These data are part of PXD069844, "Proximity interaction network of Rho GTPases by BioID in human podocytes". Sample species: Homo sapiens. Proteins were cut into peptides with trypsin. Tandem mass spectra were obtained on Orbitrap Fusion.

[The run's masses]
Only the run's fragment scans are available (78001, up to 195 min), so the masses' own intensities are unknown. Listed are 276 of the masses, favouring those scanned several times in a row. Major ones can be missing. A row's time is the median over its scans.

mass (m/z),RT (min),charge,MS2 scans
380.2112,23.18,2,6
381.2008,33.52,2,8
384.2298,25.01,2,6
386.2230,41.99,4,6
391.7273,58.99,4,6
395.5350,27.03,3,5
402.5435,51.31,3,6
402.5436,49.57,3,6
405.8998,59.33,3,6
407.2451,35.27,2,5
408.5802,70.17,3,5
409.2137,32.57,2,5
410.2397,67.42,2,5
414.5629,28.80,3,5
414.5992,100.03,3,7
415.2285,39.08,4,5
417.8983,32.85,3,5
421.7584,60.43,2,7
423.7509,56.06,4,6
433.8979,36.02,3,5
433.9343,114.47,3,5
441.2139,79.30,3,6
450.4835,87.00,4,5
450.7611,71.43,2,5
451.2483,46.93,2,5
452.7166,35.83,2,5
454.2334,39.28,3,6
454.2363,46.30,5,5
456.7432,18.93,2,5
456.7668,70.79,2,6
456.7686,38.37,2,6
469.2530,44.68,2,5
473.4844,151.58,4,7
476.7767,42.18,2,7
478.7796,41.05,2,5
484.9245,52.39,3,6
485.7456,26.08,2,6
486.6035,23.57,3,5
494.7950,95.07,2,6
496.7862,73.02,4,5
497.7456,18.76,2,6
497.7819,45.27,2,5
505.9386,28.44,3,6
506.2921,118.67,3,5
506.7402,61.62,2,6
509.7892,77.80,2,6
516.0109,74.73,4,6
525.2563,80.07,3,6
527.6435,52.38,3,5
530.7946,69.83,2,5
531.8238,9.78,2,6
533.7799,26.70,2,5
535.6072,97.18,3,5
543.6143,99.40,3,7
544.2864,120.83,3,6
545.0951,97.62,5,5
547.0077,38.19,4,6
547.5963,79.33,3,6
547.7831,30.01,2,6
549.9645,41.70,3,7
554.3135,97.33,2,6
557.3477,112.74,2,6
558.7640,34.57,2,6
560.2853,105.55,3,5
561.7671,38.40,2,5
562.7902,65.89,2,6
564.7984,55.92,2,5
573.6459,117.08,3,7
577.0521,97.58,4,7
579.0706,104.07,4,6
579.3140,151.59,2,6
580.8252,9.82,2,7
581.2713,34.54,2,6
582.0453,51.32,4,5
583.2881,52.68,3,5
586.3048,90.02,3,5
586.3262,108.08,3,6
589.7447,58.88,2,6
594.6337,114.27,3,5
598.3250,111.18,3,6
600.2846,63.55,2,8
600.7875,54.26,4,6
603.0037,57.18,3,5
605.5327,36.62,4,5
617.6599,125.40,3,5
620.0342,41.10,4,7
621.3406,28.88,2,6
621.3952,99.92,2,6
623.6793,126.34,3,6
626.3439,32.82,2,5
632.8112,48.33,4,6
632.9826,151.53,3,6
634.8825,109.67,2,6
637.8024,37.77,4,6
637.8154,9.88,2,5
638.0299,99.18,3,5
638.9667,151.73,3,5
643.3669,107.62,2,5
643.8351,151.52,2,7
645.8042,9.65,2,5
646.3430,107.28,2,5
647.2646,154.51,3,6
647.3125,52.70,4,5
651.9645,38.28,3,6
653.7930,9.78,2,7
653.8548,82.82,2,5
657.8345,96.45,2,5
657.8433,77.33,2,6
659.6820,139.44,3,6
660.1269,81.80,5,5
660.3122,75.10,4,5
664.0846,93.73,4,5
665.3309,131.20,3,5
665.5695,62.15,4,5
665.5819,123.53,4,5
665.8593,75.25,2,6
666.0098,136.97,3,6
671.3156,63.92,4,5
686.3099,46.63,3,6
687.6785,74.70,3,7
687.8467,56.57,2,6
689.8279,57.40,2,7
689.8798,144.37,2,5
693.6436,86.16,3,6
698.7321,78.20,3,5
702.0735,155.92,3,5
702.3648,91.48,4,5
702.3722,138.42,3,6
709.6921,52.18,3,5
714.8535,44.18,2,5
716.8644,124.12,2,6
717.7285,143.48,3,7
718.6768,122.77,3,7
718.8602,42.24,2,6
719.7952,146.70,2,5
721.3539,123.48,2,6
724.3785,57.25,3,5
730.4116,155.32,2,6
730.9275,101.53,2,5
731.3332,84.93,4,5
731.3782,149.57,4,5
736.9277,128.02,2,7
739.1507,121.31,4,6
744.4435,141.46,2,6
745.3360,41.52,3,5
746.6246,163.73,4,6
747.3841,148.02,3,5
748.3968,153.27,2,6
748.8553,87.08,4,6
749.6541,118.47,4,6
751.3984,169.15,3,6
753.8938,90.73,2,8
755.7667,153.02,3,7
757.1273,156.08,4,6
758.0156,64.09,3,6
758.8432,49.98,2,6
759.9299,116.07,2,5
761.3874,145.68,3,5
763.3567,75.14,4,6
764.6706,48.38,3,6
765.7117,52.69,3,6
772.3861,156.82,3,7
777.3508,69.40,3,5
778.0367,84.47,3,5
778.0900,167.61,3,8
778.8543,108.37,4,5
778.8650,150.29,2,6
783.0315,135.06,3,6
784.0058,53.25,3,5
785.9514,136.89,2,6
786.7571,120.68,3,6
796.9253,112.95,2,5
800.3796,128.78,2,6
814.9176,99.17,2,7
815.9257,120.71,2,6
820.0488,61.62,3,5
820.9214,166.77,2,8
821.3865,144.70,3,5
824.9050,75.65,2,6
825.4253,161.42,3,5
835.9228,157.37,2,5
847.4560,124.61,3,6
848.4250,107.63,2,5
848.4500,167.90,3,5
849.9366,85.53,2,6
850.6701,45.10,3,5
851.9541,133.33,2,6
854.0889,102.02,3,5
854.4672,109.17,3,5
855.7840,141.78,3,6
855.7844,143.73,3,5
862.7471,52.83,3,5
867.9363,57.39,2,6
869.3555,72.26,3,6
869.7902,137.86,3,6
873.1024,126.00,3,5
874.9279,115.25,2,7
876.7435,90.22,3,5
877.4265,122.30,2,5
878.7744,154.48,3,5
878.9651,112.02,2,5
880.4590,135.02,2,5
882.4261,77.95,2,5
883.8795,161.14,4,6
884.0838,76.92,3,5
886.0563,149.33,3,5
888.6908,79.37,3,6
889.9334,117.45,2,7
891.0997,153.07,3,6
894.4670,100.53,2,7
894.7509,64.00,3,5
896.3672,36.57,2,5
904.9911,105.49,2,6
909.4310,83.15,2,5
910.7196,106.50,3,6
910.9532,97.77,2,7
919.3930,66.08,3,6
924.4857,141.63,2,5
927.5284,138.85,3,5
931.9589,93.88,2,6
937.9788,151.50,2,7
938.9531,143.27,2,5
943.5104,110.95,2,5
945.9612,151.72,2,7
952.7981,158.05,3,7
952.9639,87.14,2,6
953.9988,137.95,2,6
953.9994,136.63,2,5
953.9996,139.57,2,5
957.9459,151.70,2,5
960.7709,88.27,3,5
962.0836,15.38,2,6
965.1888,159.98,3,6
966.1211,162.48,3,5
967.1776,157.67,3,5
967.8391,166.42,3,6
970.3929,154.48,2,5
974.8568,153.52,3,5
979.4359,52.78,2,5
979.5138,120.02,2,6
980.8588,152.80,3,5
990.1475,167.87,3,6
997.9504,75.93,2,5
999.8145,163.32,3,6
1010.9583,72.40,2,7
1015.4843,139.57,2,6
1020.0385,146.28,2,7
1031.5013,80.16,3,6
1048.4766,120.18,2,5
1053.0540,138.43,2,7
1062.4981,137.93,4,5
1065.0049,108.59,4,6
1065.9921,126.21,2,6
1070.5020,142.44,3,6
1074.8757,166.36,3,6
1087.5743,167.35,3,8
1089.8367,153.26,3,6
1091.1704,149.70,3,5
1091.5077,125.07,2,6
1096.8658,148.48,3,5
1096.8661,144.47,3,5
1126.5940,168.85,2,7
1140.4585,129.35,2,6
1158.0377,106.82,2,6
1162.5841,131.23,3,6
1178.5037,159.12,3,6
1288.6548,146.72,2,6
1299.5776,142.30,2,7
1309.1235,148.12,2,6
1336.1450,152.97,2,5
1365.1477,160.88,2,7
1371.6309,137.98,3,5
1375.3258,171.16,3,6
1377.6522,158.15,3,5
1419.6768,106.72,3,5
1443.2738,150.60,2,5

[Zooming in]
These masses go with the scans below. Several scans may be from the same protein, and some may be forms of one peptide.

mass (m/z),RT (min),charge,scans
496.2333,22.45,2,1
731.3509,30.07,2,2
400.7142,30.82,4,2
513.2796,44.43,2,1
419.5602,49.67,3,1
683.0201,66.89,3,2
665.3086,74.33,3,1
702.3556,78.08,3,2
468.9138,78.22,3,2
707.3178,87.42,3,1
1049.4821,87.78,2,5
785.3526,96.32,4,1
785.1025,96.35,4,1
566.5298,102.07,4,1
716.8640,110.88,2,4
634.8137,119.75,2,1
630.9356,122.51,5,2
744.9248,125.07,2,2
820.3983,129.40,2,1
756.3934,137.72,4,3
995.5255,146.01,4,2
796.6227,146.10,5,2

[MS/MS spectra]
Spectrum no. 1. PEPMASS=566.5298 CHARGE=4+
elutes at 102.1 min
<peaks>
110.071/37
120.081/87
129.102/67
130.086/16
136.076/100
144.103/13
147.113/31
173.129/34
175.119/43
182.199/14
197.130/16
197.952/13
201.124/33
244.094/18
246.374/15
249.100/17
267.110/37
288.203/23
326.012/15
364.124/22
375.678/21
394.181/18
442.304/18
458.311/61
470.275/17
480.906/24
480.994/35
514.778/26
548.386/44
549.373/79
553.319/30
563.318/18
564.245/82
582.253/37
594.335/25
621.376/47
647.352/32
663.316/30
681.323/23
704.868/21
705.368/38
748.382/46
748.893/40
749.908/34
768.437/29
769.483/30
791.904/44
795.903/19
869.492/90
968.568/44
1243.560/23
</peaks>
Best candidate: EHDLSVSSDSTHVTFYGLLR, probability 99%
Protein: Oxysterol-binding protein-related protein 8 (OSBPL8, Q9BZF1)
Peak identities: y1 at 175.119, y2 at 288.203, y4 at 458.311, y5 at 621.376, y6 at 768.437, y7 at 869.492, y8 at 968.568, y9^2 at 553.319, y11^2 at 647.352, y12^2 at 704.868, y13^2 at 748.382, y14^2 at 791.904, b2 at 267.110, b5 at 582.253, b6 at 681.323, b2-H2O at 249.100, b3-H2O at 364.124, b5-H2O at 564.245, b6-H2O at 663.316, b7-H2O^2 at 375.678, internal LS-CO at 173.129, internal LS at 201.124, immonium H at 110.071, immonium F at 120.081, immonium Y at 136.076

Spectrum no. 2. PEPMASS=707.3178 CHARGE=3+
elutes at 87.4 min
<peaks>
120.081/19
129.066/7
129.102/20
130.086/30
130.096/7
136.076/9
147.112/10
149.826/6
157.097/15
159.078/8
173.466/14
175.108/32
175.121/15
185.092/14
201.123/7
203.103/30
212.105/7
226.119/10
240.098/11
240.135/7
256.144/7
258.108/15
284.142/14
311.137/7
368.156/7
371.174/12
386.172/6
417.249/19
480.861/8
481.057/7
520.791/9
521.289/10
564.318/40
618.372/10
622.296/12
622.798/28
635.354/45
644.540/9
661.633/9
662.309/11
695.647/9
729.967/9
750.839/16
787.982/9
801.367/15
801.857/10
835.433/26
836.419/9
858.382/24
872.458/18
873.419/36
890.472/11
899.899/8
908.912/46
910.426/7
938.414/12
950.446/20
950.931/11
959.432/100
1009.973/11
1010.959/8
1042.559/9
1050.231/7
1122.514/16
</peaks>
Best candidate: TTTTNTQVEGDDEAAFLER plus a sodium ion in place of a proton (+21.982 Da), site not determined, probability 90%
Protein: Caldesmon (CALD1, Q05682)
Peak identities: y1 at 175.121, y3 at 417.249, y4 at 564.318, y5 at 635.354, y7 at 835.433, y10 at 1122.514, y13^2 at 750.839, y14^2 at 801.367, y15^2 at 858.382, y16^2 at 908.912, y17^2 at 959.432, y18^2 at 1009.973, b2 at 203.103, y16-H2O^2 at 899.899, y17-NH3^2 at 950.931, b2-H2O at 185.092, a2 at 175.108, immonium F at 120.081

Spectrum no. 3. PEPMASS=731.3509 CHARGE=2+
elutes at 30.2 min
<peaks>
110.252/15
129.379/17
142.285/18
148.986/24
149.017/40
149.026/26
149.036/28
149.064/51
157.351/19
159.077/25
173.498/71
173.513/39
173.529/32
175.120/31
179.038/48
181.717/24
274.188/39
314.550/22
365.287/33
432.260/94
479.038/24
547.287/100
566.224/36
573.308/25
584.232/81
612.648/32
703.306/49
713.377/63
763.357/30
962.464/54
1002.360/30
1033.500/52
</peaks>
Best candidate: unknown

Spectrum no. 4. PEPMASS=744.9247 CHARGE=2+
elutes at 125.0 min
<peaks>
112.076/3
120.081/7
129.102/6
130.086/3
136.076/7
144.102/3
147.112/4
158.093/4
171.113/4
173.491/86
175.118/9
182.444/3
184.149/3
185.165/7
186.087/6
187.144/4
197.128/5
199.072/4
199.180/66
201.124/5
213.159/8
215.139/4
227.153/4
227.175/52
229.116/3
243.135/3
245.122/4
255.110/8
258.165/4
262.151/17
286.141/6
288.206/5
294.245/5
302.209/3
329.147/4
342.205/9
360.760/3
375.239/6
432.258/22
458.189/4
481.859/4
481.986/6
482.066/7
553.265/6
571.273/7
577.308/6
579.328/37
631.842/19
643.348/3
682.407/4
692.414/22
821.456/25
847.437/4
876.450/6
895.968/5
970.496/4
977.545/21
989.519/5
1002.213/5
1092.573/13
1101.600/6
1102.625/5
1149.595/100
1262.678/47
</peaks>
Best candidate: unidentified

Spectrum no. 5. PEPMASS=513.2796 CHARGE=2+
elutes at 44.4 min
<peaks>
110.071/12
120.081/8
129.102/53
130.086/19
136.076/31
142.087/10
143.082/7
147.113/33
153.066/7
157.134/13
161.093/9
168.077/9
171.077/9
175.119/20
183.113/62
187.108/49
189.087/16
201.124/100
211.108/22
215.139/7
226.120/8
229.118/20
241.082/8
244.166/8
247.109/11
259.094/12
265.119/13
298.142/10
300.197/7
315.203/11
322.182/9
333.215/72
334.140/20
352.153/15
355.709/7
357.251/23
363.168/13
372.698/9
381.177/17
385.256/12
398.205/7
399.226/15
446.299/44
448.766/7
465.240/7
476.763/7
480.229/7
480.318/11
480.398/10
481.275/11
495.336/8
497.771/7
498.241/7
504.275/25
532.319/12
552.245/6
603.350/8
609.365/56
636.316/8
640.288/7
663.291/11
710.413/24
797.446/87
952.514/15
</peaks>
Best candidate: EVSTYIK[Carboxymethyl]K, probability 75%; alternatively something unlisted, probability 25%
Protein: Elongation factor 1-alpha 1 (EEF1A1, P68104) (or a close relative), if the peptide is right
Peak identities: y1 at 147.113, y2 at 333.215, y3 at 446.299, y4 at 609.365, y5 at 710.413, y5^2 at 355.709, y6 at 797.446, y6^2 at 399.226, y7^2 at 448.766, b2 at 229.118, y1-H2O at 129.102, y1-NH3 at 130.086, y2-H2O at 315.203, b2-H2O at 211.108, b3-H2O at 298.142, a2 at 201.124, precursor-H2O^2 at 504.275, internal ST-CO at 161.093, internal ST-H2O at 171.077, internal VS at 187.108, internal ST at 189.087, internal TY-H2O at 247.109, internal TY at 265.119, internal STY-H2O at 334.140, internal STY at 352.153, internal STYI at 465.240, immonium Y at 136.076

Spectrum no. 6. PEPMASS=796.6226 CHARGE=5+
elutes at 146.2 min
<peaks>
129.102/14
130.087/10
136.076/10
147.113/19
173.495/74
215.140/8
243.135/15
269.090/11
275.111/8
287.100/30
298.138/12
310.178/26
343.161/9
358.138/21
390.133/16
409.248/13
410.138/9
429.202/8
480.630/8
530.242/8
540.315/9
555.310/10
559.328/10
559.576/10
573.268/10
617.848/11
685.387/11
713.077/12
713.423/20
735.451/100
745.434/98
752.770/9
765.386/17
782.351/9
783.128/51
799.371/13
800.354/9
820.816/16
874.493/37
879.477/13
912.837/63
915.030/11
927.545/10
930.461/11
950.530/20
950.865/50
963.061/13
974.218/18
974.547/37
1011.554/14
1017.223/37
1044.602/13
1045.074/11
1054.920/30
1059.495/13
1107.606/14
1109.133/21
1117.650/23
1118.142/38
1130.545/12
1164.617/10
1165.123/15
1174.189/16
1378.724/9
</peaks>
Best candidate: DGNASGTTLLEALDC[Carboxymethyl]ILPPTRPTDKPLRLPLQDVYK, probability 90%
Protein: Elongation factor 1-alpha 1 (EEF1A1, P68104) (or a close relative)
Peak identities: y1 at 147.113, y2 at 310.178, y3 at 409.248, y12^2 at 735.451, y18^3 at 713.077, y19^2 at 1117.650, y19^3 at 745.434, y20^2 at 1174.189, y20^3 at 783.128, y21^3 at 820.816, y22^3 at 874.493, y23^3 at 912.837, y24^3 at 950.530, y25^3 at 974.218, y26^3 at 1017.223, y27^3 at 1054.920, b3 at 287.100, b4 at 358.138, b10 at 930.461, b11 at 1059.495, b12 at 1130.545, y1-H2O at 129.102, y1-NH3 at 130.087, y19-NH3^2 at 1109.133, b3-H2O at 269.090, b9-H2O at 799.371, b9-NH3 at 800.354, internal TL at 215.140, internal LE at 243.135, internal C[Carboxymethyl]I at 275.111, internal QDV at 343.161, internal LDC[Carboxymethyl] at 390.133, internal EALD at 429.202, immonium Y at 136.076, y24^3 M+1 at 950.865, y25^3 M+1 at 974.547, y19^2 M+1 at 1118.142

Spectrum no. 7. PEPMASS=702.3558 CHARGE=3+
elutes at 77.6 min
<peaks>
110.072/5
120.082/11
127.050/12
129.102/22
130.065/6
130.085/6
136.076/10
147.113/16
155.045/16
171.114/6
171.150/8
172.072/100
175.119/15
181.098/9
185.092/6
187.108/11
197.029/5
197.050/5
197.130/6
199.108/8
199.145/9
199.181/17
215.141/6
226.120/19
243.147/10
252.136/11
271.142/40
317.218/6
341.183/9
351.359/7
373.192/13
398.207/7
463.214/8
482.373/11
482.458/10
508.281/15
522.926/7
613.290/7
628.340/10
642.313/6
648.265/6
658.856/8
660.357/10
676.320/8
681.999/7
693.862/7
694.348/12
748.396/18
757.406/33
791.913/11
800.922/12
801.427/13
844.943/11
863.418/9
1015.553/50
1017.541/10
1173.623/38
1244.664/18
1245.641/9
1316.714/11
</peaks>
Best candidate: GNVFSSPTAAGTPNK[Carboxymethyl]ETAGLK, probability 35%; alternatively something unlisted, probability 65%
Protein: Caldesmon (CALD1, Q05682), if the peptide is right
Peak identities: y1 at 147.113, y3 at 317.218, y9 at 1015.553, y9^2 at 508.281, y11 at 1173.623, y12 at 1244.664, y15^2 at 757.406, y16^2 at 800.922, b2 at 172.072, b3 at 271.142, y1-H2O at 129.102, y1-NH3 at 130.085, y15-H2O^2 at 748.396, y16-H2O^2 at 791.913, b2-NH3 at 155.045, a3 at 243.147, internal GL at 171.114, internal PT-H2O at 181.098, internal PT at 199.108, internal PTAA at 341.183, internal PNK[Carboxymethyl] at 398.207, immonium F at 120.082, y16^2 M+1 at 801.427

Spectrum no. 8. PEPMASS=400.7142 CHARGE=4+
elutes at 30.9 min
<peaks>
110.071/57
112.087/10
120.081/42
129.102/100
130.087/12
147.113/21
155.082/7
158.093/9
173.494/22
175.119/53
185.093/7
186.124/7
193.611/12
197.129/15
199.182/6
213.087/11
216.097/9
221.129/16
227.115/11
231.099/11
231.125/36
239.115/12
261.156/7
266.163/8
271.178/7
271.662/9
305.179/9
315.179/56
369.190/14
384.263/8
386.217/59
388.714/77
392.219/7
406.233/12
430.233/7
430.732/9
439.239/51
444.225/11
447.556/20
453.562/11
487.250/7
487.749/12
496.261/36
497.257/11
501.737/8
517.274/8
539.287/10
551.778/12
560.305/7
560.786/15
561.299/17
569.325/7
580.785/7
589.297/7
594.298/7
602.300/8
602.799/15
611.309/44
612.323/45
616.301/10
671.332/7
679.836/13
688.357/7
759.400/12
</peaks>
Best candidate: LKHTENTFSRPGGR, probability 99%
Protein: Caldesmon (CALD1, Q05682)
Peak identities: y1 at 175.119, y4 at 386.217, y4^2 at 193.611, y5^2 at 271.662, y6^2 at 315.179, y7^2 at 388.714, y8^2 at 439.239, y9^2 at 496.261, y10^2 at 560.786, y11^2 at 611.309, y12^2 at 679.836, y12^3 at 453.562, b5^2 at 305.179, y1-NH3 at 158.093, y4-NH3 at 369.190, y6-NH3 at 612.323, y7-NH3 at 759.400, y8-H2O^2 at 430.233, y8-NH3^2 at 430.732, y9-H2O^2 at 487.250, y9-NH3^2 at 487.749, y10-H2O^2 at 551.778, y11-H2O^2 at 602.300, y11-NH3^2 at 602.799, y12-NH3^2 at 671.332, internal PG at 155.082, internal TE-H2O at 213.087, internal NT at 216.097, internal TE at 231.099, internal HT at 239.115, internal KH at 266.163, immonium H at 110.071, immonium R-NH3 at 112.087, immonium F at 120.081

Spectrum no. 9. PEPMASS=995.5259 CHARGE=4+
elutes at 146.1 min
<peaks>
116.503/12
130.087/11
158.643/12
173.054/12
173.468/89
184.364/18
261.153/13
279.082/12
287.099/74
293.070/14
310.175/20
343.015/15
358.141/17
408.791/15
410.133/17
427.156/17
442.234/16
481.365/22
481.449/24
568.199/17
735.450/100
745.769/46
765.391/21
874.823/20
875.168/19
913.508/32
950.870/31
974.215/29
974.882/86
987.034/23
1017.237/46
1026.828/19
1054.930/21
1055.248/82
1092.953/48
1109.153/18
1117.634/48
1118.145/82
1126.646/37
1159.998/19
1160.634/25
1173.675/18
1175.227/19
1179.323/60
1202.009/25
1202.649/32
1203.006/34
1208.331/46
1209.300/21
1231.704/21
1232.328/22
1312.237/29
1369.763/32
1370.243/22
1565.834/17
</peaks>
Same neutral mass as scan 6, in a different charge state and at about the same time. The peaks in common include scan 6's b3, b4, y2, y12^2, y19^2, y25^3, y26^3 and y27^3.
Best candidate: DGNASGTTLLEALDC[Carboxymethyl]ILPPTRPTDKPLRLPLQDVYK, probability 90%
Protein: Elongation factor 1-alpha 1 (EEF1A1, P68104) (or a close relative)
Peak identities: y2 at 310.175, y12^2 at 735.450, y19^2 at 1117.634, y25^3 at 974.215, y26^3 at 1017.237, y27^3 at 1054.930, y30^3 at 1159.998, b2 at 173.054, b3 at 287.099, b4 at 358.141, y1-NH3 at 130.087, b5-H2O at 427.156, internal PTDK at 442.234, y19^2 M+1 at 1118.145

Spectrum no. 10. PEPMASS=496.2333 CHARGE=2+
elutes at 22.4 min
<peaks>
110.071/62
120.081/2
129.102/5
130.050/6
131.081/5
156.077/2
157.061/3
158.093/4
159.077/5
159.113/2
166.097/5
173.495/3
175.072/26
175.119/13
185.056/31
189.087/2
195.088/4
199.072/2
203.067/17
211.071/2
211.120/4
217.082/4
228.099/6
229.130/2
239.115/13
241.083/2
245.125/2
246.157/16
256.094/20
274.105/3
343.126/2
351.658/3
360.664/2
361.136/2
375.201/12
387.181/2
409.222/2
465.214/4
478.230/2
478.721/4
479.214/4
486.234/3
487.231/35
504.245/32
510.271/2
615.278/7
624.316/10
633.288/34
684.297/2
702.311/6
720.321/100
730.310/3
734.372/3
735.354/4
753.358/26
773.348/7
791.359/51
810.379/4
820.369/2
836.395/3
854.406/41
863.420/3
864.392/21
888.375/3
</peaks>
Best candidate: HTENTFSR, probability 99%
Protein: Caldesmon (CALD1, Q05682)
Peak identities: y1 at 175.119, y3 at 409.222, y4 at 510.271, y5 at 624.316, y6 at 753.358, y7 at 854.406, b2 at 239.115, b6 at 730.310, y1-NH3 at 158.093, y2-NH3 at 245.125, y6-H2O at 735.354, y7-H2O at 836.395, a2 at 211.120, precursor-H2O^2 at 487.231, immonium H at 110.071, immonium F at 120.081

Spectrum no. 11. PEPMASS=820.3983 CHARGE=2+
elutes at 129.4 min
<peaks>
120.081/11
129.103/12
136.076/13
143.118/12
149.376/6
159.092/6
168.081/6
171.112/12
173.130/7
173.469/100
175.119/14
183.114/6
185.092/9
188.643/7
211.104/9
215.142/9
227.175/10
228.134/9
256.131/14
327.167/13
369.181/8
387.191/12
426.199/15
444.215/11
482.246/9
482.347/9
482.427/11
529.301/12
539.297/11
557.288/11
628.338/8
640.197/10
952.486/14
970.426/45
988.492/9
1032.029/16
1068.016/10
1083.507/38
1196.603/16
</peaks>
Best candidate: GLSDALIC[Carboxymethyl]TDDFIAK, probability 90%
Protein: Mediator of RNA polymerase II transcription subunit 1 (MED1, Q15648)
Peak identities: y8 at 970.426, y9 at 1083.507, y10 at 1196.603, b2 at 171.112, b5 at 444.215, b6 at 557.288, y1-H2O at 129.103, b5-H2O at 426.199, a2 at 143.118, a6 at 529.301, internal LSDA at 387.191, immonium F at 120.081

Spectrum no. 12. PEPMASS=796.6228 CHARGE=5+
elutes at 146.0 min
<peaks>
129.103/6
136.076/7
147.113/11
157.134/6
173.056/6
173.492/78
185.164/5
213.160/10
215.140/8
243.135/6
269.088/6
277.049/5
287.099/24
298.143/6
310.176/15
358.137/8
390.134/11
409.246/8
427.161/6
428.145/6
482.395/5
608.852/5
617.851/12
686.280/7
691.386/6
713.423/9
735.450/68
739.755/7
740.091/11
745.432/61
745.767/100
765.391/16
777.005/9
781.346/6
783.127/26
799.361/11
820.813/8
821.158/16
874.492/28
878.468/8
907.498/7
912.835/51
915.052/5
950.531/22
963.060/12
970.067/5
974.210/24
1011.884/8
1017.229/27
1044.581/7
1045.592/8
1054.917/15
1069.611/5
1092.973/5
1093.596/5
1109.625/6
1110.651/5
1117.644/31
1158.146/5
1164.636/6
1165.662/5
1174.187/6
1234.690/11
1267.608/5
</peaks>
The same precursor as scan 6 and at about the same time. The peaks in common include scan 6's y20^2, y20^3, y22^3, y23^3, y24^3, y25^3, y26^3 and y27^3.
Best candidate: DGNASGTTLLEALDC[Carboxymethyl]ILPPTRPTDKPLRLPLQDVYK, probability 90%
Protein: Elongation factor 1-alpha 1 (EEF1A1, P68104) (or a close relative)
Peak identities: y1 at 147.113, y2 at 310.176, y3 at 409.246, y12^2 at 735.450, y16^2 at 970.067, y19^2 at 1117.644, y19^3 at 745.432, y20^2 at 1174.187, y20^3 at 783.127, y22^3 at 874.492, y23^3 at 912.835, y24^3 at 950.531, y25^3 at 974.210, y26^3 at 1017.229, y27^3 at 1054.917, b2 at 173.056, b3 at 287.099, b4 at 358.137, y1-H2O at 129.103, y20-NH3^2 at 1165.662, b3-H2O at 269.088, b5-H2O at 427.161, b5-NH3 at 428.145, b8-H2O at 686.280, b9-H2O at 799.361, internal TL at 215.140, internal LE at 243.135, internal DC[Carboxymethyl] at 277.049, internal LDC[Carboxymethyl] at 390.134, immonium Y at 136.076, y19^3 M+1 at 745.767

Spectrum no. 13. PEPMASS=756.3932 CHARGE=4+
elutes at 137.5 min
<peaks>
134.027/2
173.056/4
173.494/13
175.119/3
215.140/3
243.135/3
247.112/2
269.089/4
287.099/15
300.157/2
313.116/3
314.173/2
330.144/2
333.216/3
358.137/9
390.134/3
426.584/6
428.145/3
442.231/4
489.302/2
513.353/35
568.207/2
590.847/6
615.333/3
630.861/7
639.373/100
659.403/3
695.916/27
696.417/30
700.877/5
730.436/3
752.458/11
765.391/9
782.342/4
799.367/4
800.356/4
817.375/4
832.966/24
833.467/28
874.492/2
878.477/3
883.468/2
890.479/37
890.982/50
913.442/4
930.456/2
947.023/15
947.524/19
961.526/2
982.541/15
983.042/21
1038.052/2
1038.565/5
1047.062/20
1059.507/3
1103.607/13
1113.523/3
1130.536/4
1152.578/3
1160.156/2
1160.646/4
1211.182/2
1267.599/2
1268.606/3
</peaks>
Relative to scan 9, the neutral mass is about 956.53 Da lighter. Recurring here: scan 9's b2, b3 and b4. Moved by the same mass, divided by the ion's charge: that scan's y19^2 to 639.373 (y11^2 here).
Best candidate: DGNASGTTLLEALDC[Carboxymethyl]ILPPTRPTDKPLR, probability 99%
Protein: Elongation factor 1-alpha 1 (EEF1A1, P68104) (or a close relative)
Peak identities: y1 at 175.119, y4 at 513.353, y10^2 at 590.847, y11^2 at 639.373, y11^3 at 426.584, y12^2 at 695.916, y13^2 at 752.458, y14^2 at 832.966, y15^2 at 890.479, y16^2 at 947.023, y17^2 at 982.541, y18^2 at 1047.062, y19^2 at 1103.607, y20^2 at 1160.156, b2 at 173.056, b3 at 287.099, b4 at 358.137, b9 at 817.375, b10 at 930.456, b11 at 1059.507, b12 at 1130.536, y11-NH3^2 at 630.861, y18-H2O^2 at 1038.052, b3-H2O at 269.089, b5-NH3 at 428.145, b9-H2O at 799.367, b12-NH3 at 1113.523, a4 at 330.144, internal TL at 215.140, internal LE at 243.135, internal ALD at 300.157, internal LEA at 314.173, internal LDC[Carboxymethyl] at 390.134, internal PTDK at 442.231, y12^2 M+1 at 696.417, y14^2 M+1 at 833.467, y15^2 M+1 at 890.982, y16^2 M+1 at 947.524, y17^2 M+1 at 983.042

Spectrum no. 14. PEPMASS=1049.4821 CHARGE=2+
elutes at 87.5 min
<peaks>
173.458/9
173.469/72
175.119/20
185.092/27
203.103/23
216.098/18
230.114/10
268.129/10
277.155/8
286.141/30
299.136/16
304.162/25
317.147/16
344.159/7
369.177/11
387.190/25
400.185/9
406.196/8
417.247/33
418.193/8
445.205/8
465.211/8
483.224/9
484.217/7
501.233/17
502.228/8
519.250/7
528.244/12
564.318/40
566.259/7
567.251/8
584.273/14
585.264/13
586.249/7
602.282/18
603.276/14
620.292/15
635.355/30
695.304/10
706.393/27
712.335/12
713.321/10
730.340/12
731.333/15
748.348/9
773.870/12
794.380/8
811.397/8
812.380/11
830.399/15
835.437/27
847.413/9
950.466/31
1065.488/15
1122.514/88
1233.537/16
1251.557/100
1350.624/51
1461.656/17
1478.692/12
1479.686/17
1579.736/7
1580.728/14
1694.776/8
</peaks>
Compared with scan 2, this peptide measures about 21.98 Da lighter. The peaks in common include that scan's b2, y1, y3, y4, y5, y7 and y10.
Best candidate: TTTTNTQVEGDDEAAFLER, probability 99%
Protein: Caldesmon (CALD1, Q05682)
Peak identities: y1 at 175.119, y2 at 304.162, y3 at 417.247, y4 at 564.318, y5 at 635.355, y6 at 706.393, y7 at 835.437, y8 at 950.466, y9 at 1065.488, y10 at 1122.514, y11 at 1251.557, y12 at 1350.624, y13 at 1478.692, y14 at 1579.736, b2 at 203.103, b5 at 519.250, b6 at 620.292, b7 at 748.348, b8 at 847.413, y11-H2O at 1233.537, y13-NH3 at 1461.656, b2-H2O at 185.092, b3-H2O at 286.141, b4-H2O at 387.190, b5-H2O at 501.233, b6-H2O at 602.282, b7-H2O at 730.340, b7-NH3 at 731.333, b8-NH3 at 830.399, internal TN at 216.098, internal TQ at 230.114, internal TTN-H2O at 299.136, internal TTN at 317.147, internal NTQ at 344.159, internal TTTN at 418.193, internal TNTQ at 445.205, y13 M+1 at 1479.686, y14 M+1 at 1580.728

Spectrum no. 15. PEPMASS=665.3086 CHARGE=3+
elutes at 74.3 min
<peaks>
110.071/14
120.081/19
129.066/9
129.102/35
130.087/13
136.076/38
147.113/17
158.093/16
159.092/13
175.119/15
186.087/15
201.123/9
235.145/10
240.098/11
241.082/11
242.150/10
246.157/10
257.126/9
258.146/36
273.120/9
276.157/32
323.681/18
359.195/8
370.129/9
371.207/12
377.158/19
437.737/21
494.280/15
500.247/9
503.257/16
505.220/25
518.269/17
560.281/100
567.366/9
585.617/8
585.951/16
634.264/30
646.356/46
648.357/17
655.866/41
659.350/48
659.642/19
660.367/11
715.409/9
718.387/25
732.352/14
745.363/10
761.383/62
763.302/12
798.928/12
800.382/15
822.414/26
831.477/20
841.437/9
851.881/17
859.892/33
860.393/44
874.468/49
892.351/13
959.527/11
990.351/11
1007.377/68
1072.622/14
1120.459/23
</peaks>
Best candidate: [Gln->pyro-Glu]-QQHQEEEDILDVRDEK, probability 99%
Protein: G patch domain-containing protein 4 (GPATCH4, Q5T3I0)
Peak identities: y1 at 147.113, y2 at 276.157, y5 at 646.356, y5^2 at 323.681, y6 at 761.383, y7 at 874.468, y7^2 at 437.737, y8^2 at 494.280, y12^2 at 745.363, y14^3 at 585.617, b2 at 240.098, b3 at 377.158, b4 at 505.220, b5 at 634.264, b6 at 763.302, b7 at 892.351, b8 at 1007.377, b9 at 1120.459, b14^2 at 859.892, y1-H2O at 129.102, y1-NH3 at 130.087, y2-H2O at 258.146, y13-H2O^2 at 800.382, b8-NH3 at 990.351, precursor-NH3^3 at 659.642, internal DVR at 371.207, internal VRDE at 500.247, immonium H at 110.071, y14^3 M+1 at 585.951, b14^2 M+1 at 860.393

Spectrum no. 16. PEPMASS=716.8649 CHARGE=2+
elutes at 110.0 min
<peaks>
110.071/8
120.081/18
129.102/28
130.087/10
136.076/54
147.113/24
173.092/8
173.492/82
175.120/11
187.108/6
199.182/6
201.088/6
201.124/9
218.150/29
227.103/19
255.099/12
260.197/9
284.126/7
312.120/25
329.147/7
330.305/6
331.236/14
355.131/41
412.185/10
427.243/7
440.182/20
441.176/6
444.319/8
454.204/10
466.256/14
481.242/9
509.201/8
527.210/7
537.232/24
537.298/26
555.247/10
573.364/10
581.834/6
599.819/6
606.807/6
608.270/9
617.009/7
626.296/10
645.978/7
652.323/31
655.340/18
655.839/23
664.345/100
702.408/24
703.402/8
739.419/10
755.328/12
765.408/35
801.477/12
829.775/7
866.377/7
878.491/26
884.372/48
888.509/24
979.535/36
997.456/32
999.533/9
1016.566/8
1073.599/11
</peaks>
Best candidate: [Formyl]-YYVTIIDAPGHR, probability 85%; alternatively something unlisted, probability 15%
Protein: Elongation factor 1-alpha 1 (EEF1A1, P68104) (or a close relative)
Peak identities: y1 at 175.120, y4 at 466.256, y5 at 537.298, y6 at 652.323, y7 at 765.408, y8 at 878.491, y9 at 979.535, b2 at 355.131, b3 at 454.204, b4 at 555.247, b4-H2O at 537.232, internal DAP at 284.126, immonium H at 110.071, immonium Y at 136.076

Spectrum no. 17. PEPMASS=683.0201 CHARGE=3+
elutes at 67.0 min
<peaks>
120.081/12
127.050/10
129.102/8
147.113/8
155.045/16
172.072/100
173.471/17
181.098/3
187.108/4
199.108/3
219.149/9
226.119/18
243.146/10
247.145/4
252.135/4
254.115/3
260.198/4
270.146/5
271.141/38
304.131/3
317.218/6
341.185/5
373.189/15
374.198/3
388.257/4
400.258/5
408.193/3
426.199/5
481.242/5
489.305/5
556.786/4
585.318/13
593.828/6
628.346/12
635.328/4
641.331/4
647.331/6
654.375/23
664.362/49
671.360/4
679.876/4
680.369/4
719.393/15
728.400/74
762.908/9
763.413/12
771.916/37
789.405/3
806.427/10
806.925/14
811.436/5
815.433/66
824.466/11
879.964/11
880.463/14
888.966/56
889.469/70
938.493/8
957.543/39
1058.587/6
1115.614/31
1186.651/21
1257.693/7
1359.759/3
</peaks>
Best candidate: GNVFSSPTAAGTPNKETAGLK, probability 99%
Protein: Caldesmon (CALD1, Q05682)
Peak identities: y1 at 147.113, y2 at 260.198, y3 at 317.218, y4 at 388.257, y5 at 489.305, y9 at 957.543, y10 at 1058.587, y11 at 1115.614, y12 at 1186.651, y12^2 at 593.828, y13 at 1257.693, y14^2 at 679.876, y15^2 at 728.400, y16^2 at 771.916, y17^2 at 815.433, y18^2 at 888.966, y19^2 at 938.493, b2 at 172.072, b3 at 271.141, y1-H2O at 129.102, y12-NH3^2 at 585.318, y14-NH3^2 at 671.360, y15-H2O^2 at 719.393, y16-H2O^2 at 762.908, y16-NH3^2 at 763.413, y17-H2O^2 at 806.427, y17-NH3^2 at 806.925, y18-H2O^2 at 879.964, y18-NH3^2 at 880.463, b2-NH3 at 155.045, b3-NH3 at 254.115, a3 at 243.146, internal PT-H2O at 181.098, internal PT at 199.108, internal VF-CO at 219.149, internal VF at 247.145, internal PTA-H2O at 252.135, internal PTA at 270.146, internal PTAA at 341.185, internal PNKETA at 641.331, immonium F at 120.081, y18^2 M+1 at 889.469

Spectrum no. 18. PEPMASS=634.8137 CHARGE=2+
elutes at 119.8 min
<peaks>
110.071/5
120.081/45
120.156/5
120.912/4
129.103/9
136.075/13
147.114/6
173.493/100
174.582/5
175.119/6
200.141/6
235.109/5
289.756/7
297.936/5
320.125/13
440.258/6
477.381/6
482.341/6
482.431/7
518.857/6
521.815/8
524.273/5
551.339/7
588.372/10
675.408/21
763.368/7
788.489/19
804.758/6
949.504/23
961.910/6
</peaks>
Best candidate: DGFC[Carboxymethyl]LSGSILAK, probability 90%
Protein: Oxysterol-binding protein-related protein 8 (OSBPL8, Q9BZF1)
Peak identities: y1 at 147.114, y6 at 588.372, y7 at 675.408, y8 at 788.489, y9 at 949.504, b3 at 320.125, y1-H2O at 129.103, y2-H2O at 200.141, immonium F at 120.081

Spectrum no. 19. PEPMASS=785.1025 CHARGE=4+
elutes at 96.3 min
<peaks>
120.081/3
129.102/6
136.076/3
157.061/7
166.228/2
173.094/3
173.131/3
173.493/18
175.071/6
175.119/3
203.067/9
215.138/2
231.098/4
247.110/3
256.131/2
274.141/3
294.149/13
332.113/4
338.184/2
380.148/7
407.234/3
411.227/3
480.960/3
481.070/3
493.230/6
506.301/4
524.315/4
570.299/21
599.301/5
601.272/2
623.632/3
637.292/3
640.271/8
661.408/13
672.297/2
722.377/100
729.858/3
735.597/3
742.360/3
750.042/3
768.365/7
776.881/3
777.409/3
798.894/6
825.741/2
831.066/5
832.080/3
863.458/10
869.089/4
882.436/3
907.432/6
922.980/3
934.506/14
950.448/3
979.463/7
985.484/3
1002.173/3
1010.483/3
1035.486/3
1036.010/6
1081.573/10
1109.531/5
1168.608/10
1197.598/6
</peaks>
Best candidate: SDSEDIC[Carboxymethyl]LFTKDEPNSTPEKTEQFYR, probability 90%
Protein: Ribosomal L1 domain-containing protein 1 (RSL1D1, O76021)
Peak identities: y1 at 175.119, y2 at 338.184, y5 at 742.360, y9 at 1197.598, y9^2 at 599.301, y13^2 at 798.894, y17^2 at 1035.486, y20^3 at 831.066, b2 at 203.067, b11-H2O^2 at 640.271, a2 at 175.071, immonium F at 120.081, immonium Y at 136.076

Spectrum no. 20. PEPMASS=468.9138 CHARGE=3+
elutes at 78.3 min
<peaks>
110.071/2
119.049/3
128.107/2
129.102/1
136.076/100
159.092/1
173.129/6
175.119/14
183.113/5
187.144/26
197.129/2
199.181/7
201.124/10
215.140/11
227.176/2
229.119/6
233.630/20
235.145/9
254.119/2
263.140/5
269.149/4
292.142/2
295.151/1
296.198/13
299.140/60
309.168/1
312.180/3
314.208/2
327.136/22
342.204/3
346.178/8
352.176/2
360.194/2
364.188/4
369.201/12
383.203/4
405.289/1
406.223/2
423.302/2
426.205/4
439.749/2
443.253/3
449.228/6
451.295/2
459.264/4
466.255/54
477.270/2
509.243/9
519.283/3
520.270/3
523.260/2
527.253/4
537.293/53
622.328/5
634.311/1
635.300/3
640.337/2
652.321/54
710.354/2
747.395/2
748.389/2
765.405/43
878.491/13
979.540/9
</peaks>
Against scan 16, the neutral mass is about 28.00 Da lighter. Recurring here: that scan's y1, y4, y5, y6, y7, y8 and y9. Moved by the same mass: scan 16's b2 to 327.136, b3 to 426.205, b4 to 527.253.
Best candidate: YYVTIIDAPGHR, probability 99%
Protein: Elongation factor 1-alpha 1 (EEF1A1, P68104) (or a close relative)
Peak identities: y1 at 175.119, y2 at 312.180, y3 at 369.201, y4 at 466.255, y4^2 at 233.630, y5 at 537.293, y5^2 at 269.149, y6 at 652.321, y7 at 765.405, y7^2 at 383.203, y8 at 878.491, y8^2 at 439.749, y9 at 979.540, b2 at 327.136, b3 at 426.205, b4 at 527.253, b5 at 640.337, y2-NH3 at 295.151, y3-NH3 at 352.176, y4-NH3 at 449.228, y5-NH3 at 520.270, y6-H2O at 634.311, y6-NH3 at 635.300, y7-H2O at 747.395, b4-H2O at 509.243, b5-H2O at 622.328, a2 at 299.140, internal VT-CO at 173.129, internal VT-H2O at 183.113, internal TI-CO at 187.144, internal TI-H2O at 197.129, internal II-CO at 199.181, internal VT at 201.124, internal TI at 215.140, internal II at 227.176, internal ID at 229.119, internal YV-CO at 235.145, internal YV at 263.140, internal PGH at 292.142, internal VTI-H2O at 296.198, internal VTI at 314.208, internal IID at 342.204, internal YVT-H2O at 346.178, internal YVT at 364.188, internal TIID at 443.253, internal YVTI at 477.270, immonium H at 110.071, immonium Y at 136.076

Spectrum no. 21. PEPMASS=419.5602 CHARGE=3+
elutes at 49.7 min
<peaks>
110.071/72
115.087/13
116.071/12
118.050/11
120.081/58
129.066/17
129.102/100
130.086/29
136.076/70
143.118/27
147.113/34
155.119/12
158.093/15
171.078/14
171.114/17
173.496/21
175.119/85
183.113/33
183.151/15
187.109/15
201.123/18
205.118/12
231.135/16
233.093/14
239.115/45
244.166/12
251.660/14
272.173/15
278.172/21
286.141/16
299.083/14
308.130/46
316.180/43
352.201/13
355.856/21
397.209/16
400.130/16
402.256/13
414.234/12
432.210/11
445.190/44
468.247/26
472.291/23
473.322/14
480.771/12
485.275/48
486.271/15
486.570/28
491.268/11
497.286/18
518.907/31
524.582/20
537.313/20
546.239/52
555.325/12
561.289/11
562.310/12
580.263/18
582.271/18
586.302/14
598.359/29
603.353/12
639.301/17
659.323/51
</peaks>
Best candidate: KAVDALLTHC[Carboxymethyl]K, probability 99%
Protein: Ribosomal L1 domain-containing protein 1 (RSL1D1, O76021)
Peak identities: y1 at 147.113, y2 at 308.130, y3 at 445.190, y4 at 546.239, y5 at 659.323, b4 at 414.234, b5 at 485.275, b6 at 598.359, y1-H2O at 129.102, y1-NH3 at 130.086, b2-NH3 at 183.113, b4-NH3 at 397.209, b5-NH3 at 468.247, internal AVD at 286.141, internal LTH at 352.201, internal THC[Carboxymethyl] at 400.130, immonium H at 110.071

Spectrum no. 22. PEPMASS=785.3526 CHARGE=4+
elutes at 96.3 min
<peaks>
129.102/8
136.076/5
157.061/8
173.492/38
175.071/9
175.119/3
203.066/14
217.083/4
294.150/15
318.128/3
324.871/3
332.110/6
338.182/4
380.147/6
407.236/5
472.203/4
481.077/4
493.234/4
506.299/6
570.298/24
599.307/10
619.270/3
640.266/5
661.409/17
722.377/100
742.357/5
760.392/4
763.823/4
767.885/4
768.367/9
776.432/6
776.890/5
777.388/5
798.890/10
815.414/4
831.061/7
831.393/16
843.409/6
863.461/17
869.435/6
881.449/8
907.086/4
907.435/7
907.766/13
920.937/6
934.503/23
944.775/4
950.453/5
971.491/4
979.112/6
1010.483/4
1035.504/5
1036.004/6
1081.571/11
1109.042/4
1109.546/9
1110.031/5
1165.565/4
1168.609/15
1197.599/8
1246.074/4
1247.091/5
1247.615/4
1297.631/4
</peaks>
Best candidate: SDSEDIC[Carboxymethyl]LFTKDEPNSTPEKTEQFYR picked at isotope +1, probability 99%
Protein: Ribosomal L1 domain-containing protein 1 (RSL1D1, O76021)
Peak identities: y1 at 175.119, y2 at 338.182, y5 at 742.357, y6 at 843.409, y7 at 971.491, y9 at 1197.599, y9^2 at 599.307, y13^2 at 798.890, y15^2 at 920.937, y17^2 at 1035.504, y18^2 at 1109.042, y19^2 at 1165.565, y19^3 at 777.388, y20^2 at 1246.074, y20^3 at 831.061, y22^3 at 907.086, y24^3 at 979.112, b2 at 203.066, a2 at 175.071, internal DSE at 332.110, immonium Y at 136.076, y20^3 M+1 at 831.393, y17^2 M+1 at 1036.004, y18^2 M+1 at 1109.546

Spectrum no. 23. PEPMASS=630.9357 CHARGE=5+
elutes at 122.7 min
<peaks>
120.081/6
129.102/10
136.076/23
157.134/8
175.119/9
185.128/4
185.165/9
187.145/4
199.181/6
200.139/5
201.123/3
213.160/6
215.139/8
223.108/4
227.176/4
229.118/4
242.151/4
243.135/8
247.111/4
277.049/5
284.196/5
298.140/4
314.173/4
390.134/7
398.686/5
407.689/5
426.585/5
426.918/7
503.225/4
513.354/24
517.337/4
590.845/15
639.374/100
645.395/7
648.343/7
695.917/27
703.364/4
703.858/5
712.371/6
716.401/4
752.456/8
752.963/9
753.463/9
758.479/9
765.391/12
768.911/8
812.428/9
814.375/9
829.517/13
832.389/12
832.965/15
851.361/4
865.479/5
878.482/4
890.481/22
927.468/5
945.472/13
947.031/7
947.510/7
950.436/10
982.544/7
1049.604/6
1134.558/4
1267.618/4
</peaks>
Relative to scan 13, the neutral mass is about 128.10 Da heavier. Shared peaks include that scan's y11^2, y11^3, y12^2, y13^2, y14^2, y15^2, y16^2 and y17^2. Moved by the same mass: that scan's b9 to 945.472 (b10 here).
Best candidate: KDGNASGTTLLEALDC[Carboxymethyl]ILPPTRPTDKPLR, probability 90%
Protein: Elongation factor 1-alpha 1 (EEF1A1, P68104) (or a close relative)
Peak identities: y1 at 175.119, y4 at 513.354, y10^2 at 590.845, y11^2 at 639.374, y11^3 at 426.585, y12^2 at 695.917, y13^2 at 752.456, y14^2 at 832.965, y15^2 at 890.481, y16^2 at 947.031, y17^2 at 982.544, b9 at 832.389, b10 at 945.472, b9-H2O at 814.375, b9-H2O^2 at 407.689, b10-H2O at 927.468, internal AL-CO at 157.134, internal AL at 185.128, internal TL-CO at 187.145, internal LL-CO at 199.181, internal LD-CO at 201.123, internal TL at 215.139, internal LL at 227.176, internal LD at 229.118, internal LE at 243.135, internal DC[Carboxymethyl] at 277.049, internal LEA at 314.173, internal LDC[Carboxymethyl] at 390.134, y11^3 M+1 at 426.918, y13^2 M+1 at 752.963, y13^2 M+2 at 753.463

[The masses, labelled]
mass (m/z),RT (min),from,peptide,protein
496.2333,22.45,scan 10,HTENTFSR,CALD1
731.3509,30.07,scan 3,no label,-
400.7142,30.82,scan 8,LKHTENTFSRPGGR,CALD1
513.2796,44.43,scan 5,EVSTYIK[Carboxymethyl]K (uncertain),"EEF1A1 (or a close relative), if the peptide is right"
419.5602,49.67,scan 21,KAVDALLTHC[Carboxymethyl]K,RSL1D1
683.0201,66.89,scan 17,GNVFSSPTAAGTPNKETAGLK,CALD1
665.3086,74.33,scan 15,[Gln->pyro-Glu]-QQHQEEEDILDVRDEK,GPATCH4
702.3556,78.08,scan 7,GNVFSSPTAAGTPNK[Carboxymethyl]ETAGLK (only a guess),"CALD1, if the peptide is right"
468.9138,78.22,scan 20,YYVTIIDAPGHR,EEF1A1 (or a close relative)
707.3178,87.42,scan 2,TTTTNTQVEGDDEAAFLER + a sodium ion in place of a proton (+21.982 Da) (site open),CALD1
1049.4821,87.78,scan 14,TTTTNTQVEGDDEAAFLER,CALD1
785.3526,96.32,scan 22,SDSEDIC[Carboxymethyl]LFTKDEPNSTPEKTEQFYR picked at isotope +1,RSL1D1
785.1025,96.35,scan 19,SDSEDIC[Carboxymethyl]LFTKDEPNSTPEKTEQFYR,RSL1D1
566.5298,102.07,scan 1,EHDLSVSSDSTHVTFYGLLR,OSBPL8
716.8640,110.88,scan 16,[Formyl]-YYVTIIDAPGHR,EEF1A1 (or a close relative)
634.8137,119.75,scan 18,DGFC[Carboxymethyl]LSGSILAK,OSBPL8
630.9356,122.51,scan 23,KDGNASGTTLLEALDC[Carboxymethyl]ILPPTRPTDKPLR,EEF1A1 (or a close relative)
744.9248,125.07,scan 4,no label,-
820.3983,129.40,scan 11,GLSDALIC[Carboxymethyl]TDDFIAK,MED1
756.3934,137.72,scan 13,DGNASGTTLLEALDC[Carboxymethyl]ILPPTRPTDKPLR,EEF1A1 (or a close relative)
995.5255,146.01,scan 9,DGNASGTTLLEALDC[Carboxymethyl]ILPPTRPTDKPLRLPLQDVYK,EEF1A1 (or a close relative)
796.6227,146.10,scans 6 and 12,DGNASGTTLLEALDC[Carboxymethyl]ILPPTRPTDKPLRLPLQDVYK,EEF1A1 (or a close relative)

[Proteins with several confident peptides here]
- Scans 1 and 18: 2 peptides of Oxysterol-binding protein-related protein 8 (OSBPL8, Q9BZF1). These scans cover residues 280-299 and 528-539 of its 889 residues.
- Scans 2, 8, 10, 14 and 17: 4 peptides of Caldesmon (CALD1, Q05682). These scans cover residues 81-99, 503-516 and 719-739 of its 793 residues. Scan 7 may belong here too.
- Scans 6, 9, 12, 13, 16, 20 and 23: 4 peptides of Elongation factor 1-alpha 1 (EEF1A1, P68104). These scans cover residues 85-96 and 219-255 of its 462 residues. Each could also come from a close relative. Scan 5 may belong here too.
- Scans 19, 21 and 22: 2 peptides of Ribosomal L1 domain-containing protein 1 (RSL1D1, O76021). These scans cover residues 38-48 and 90-115 of its 490 residues.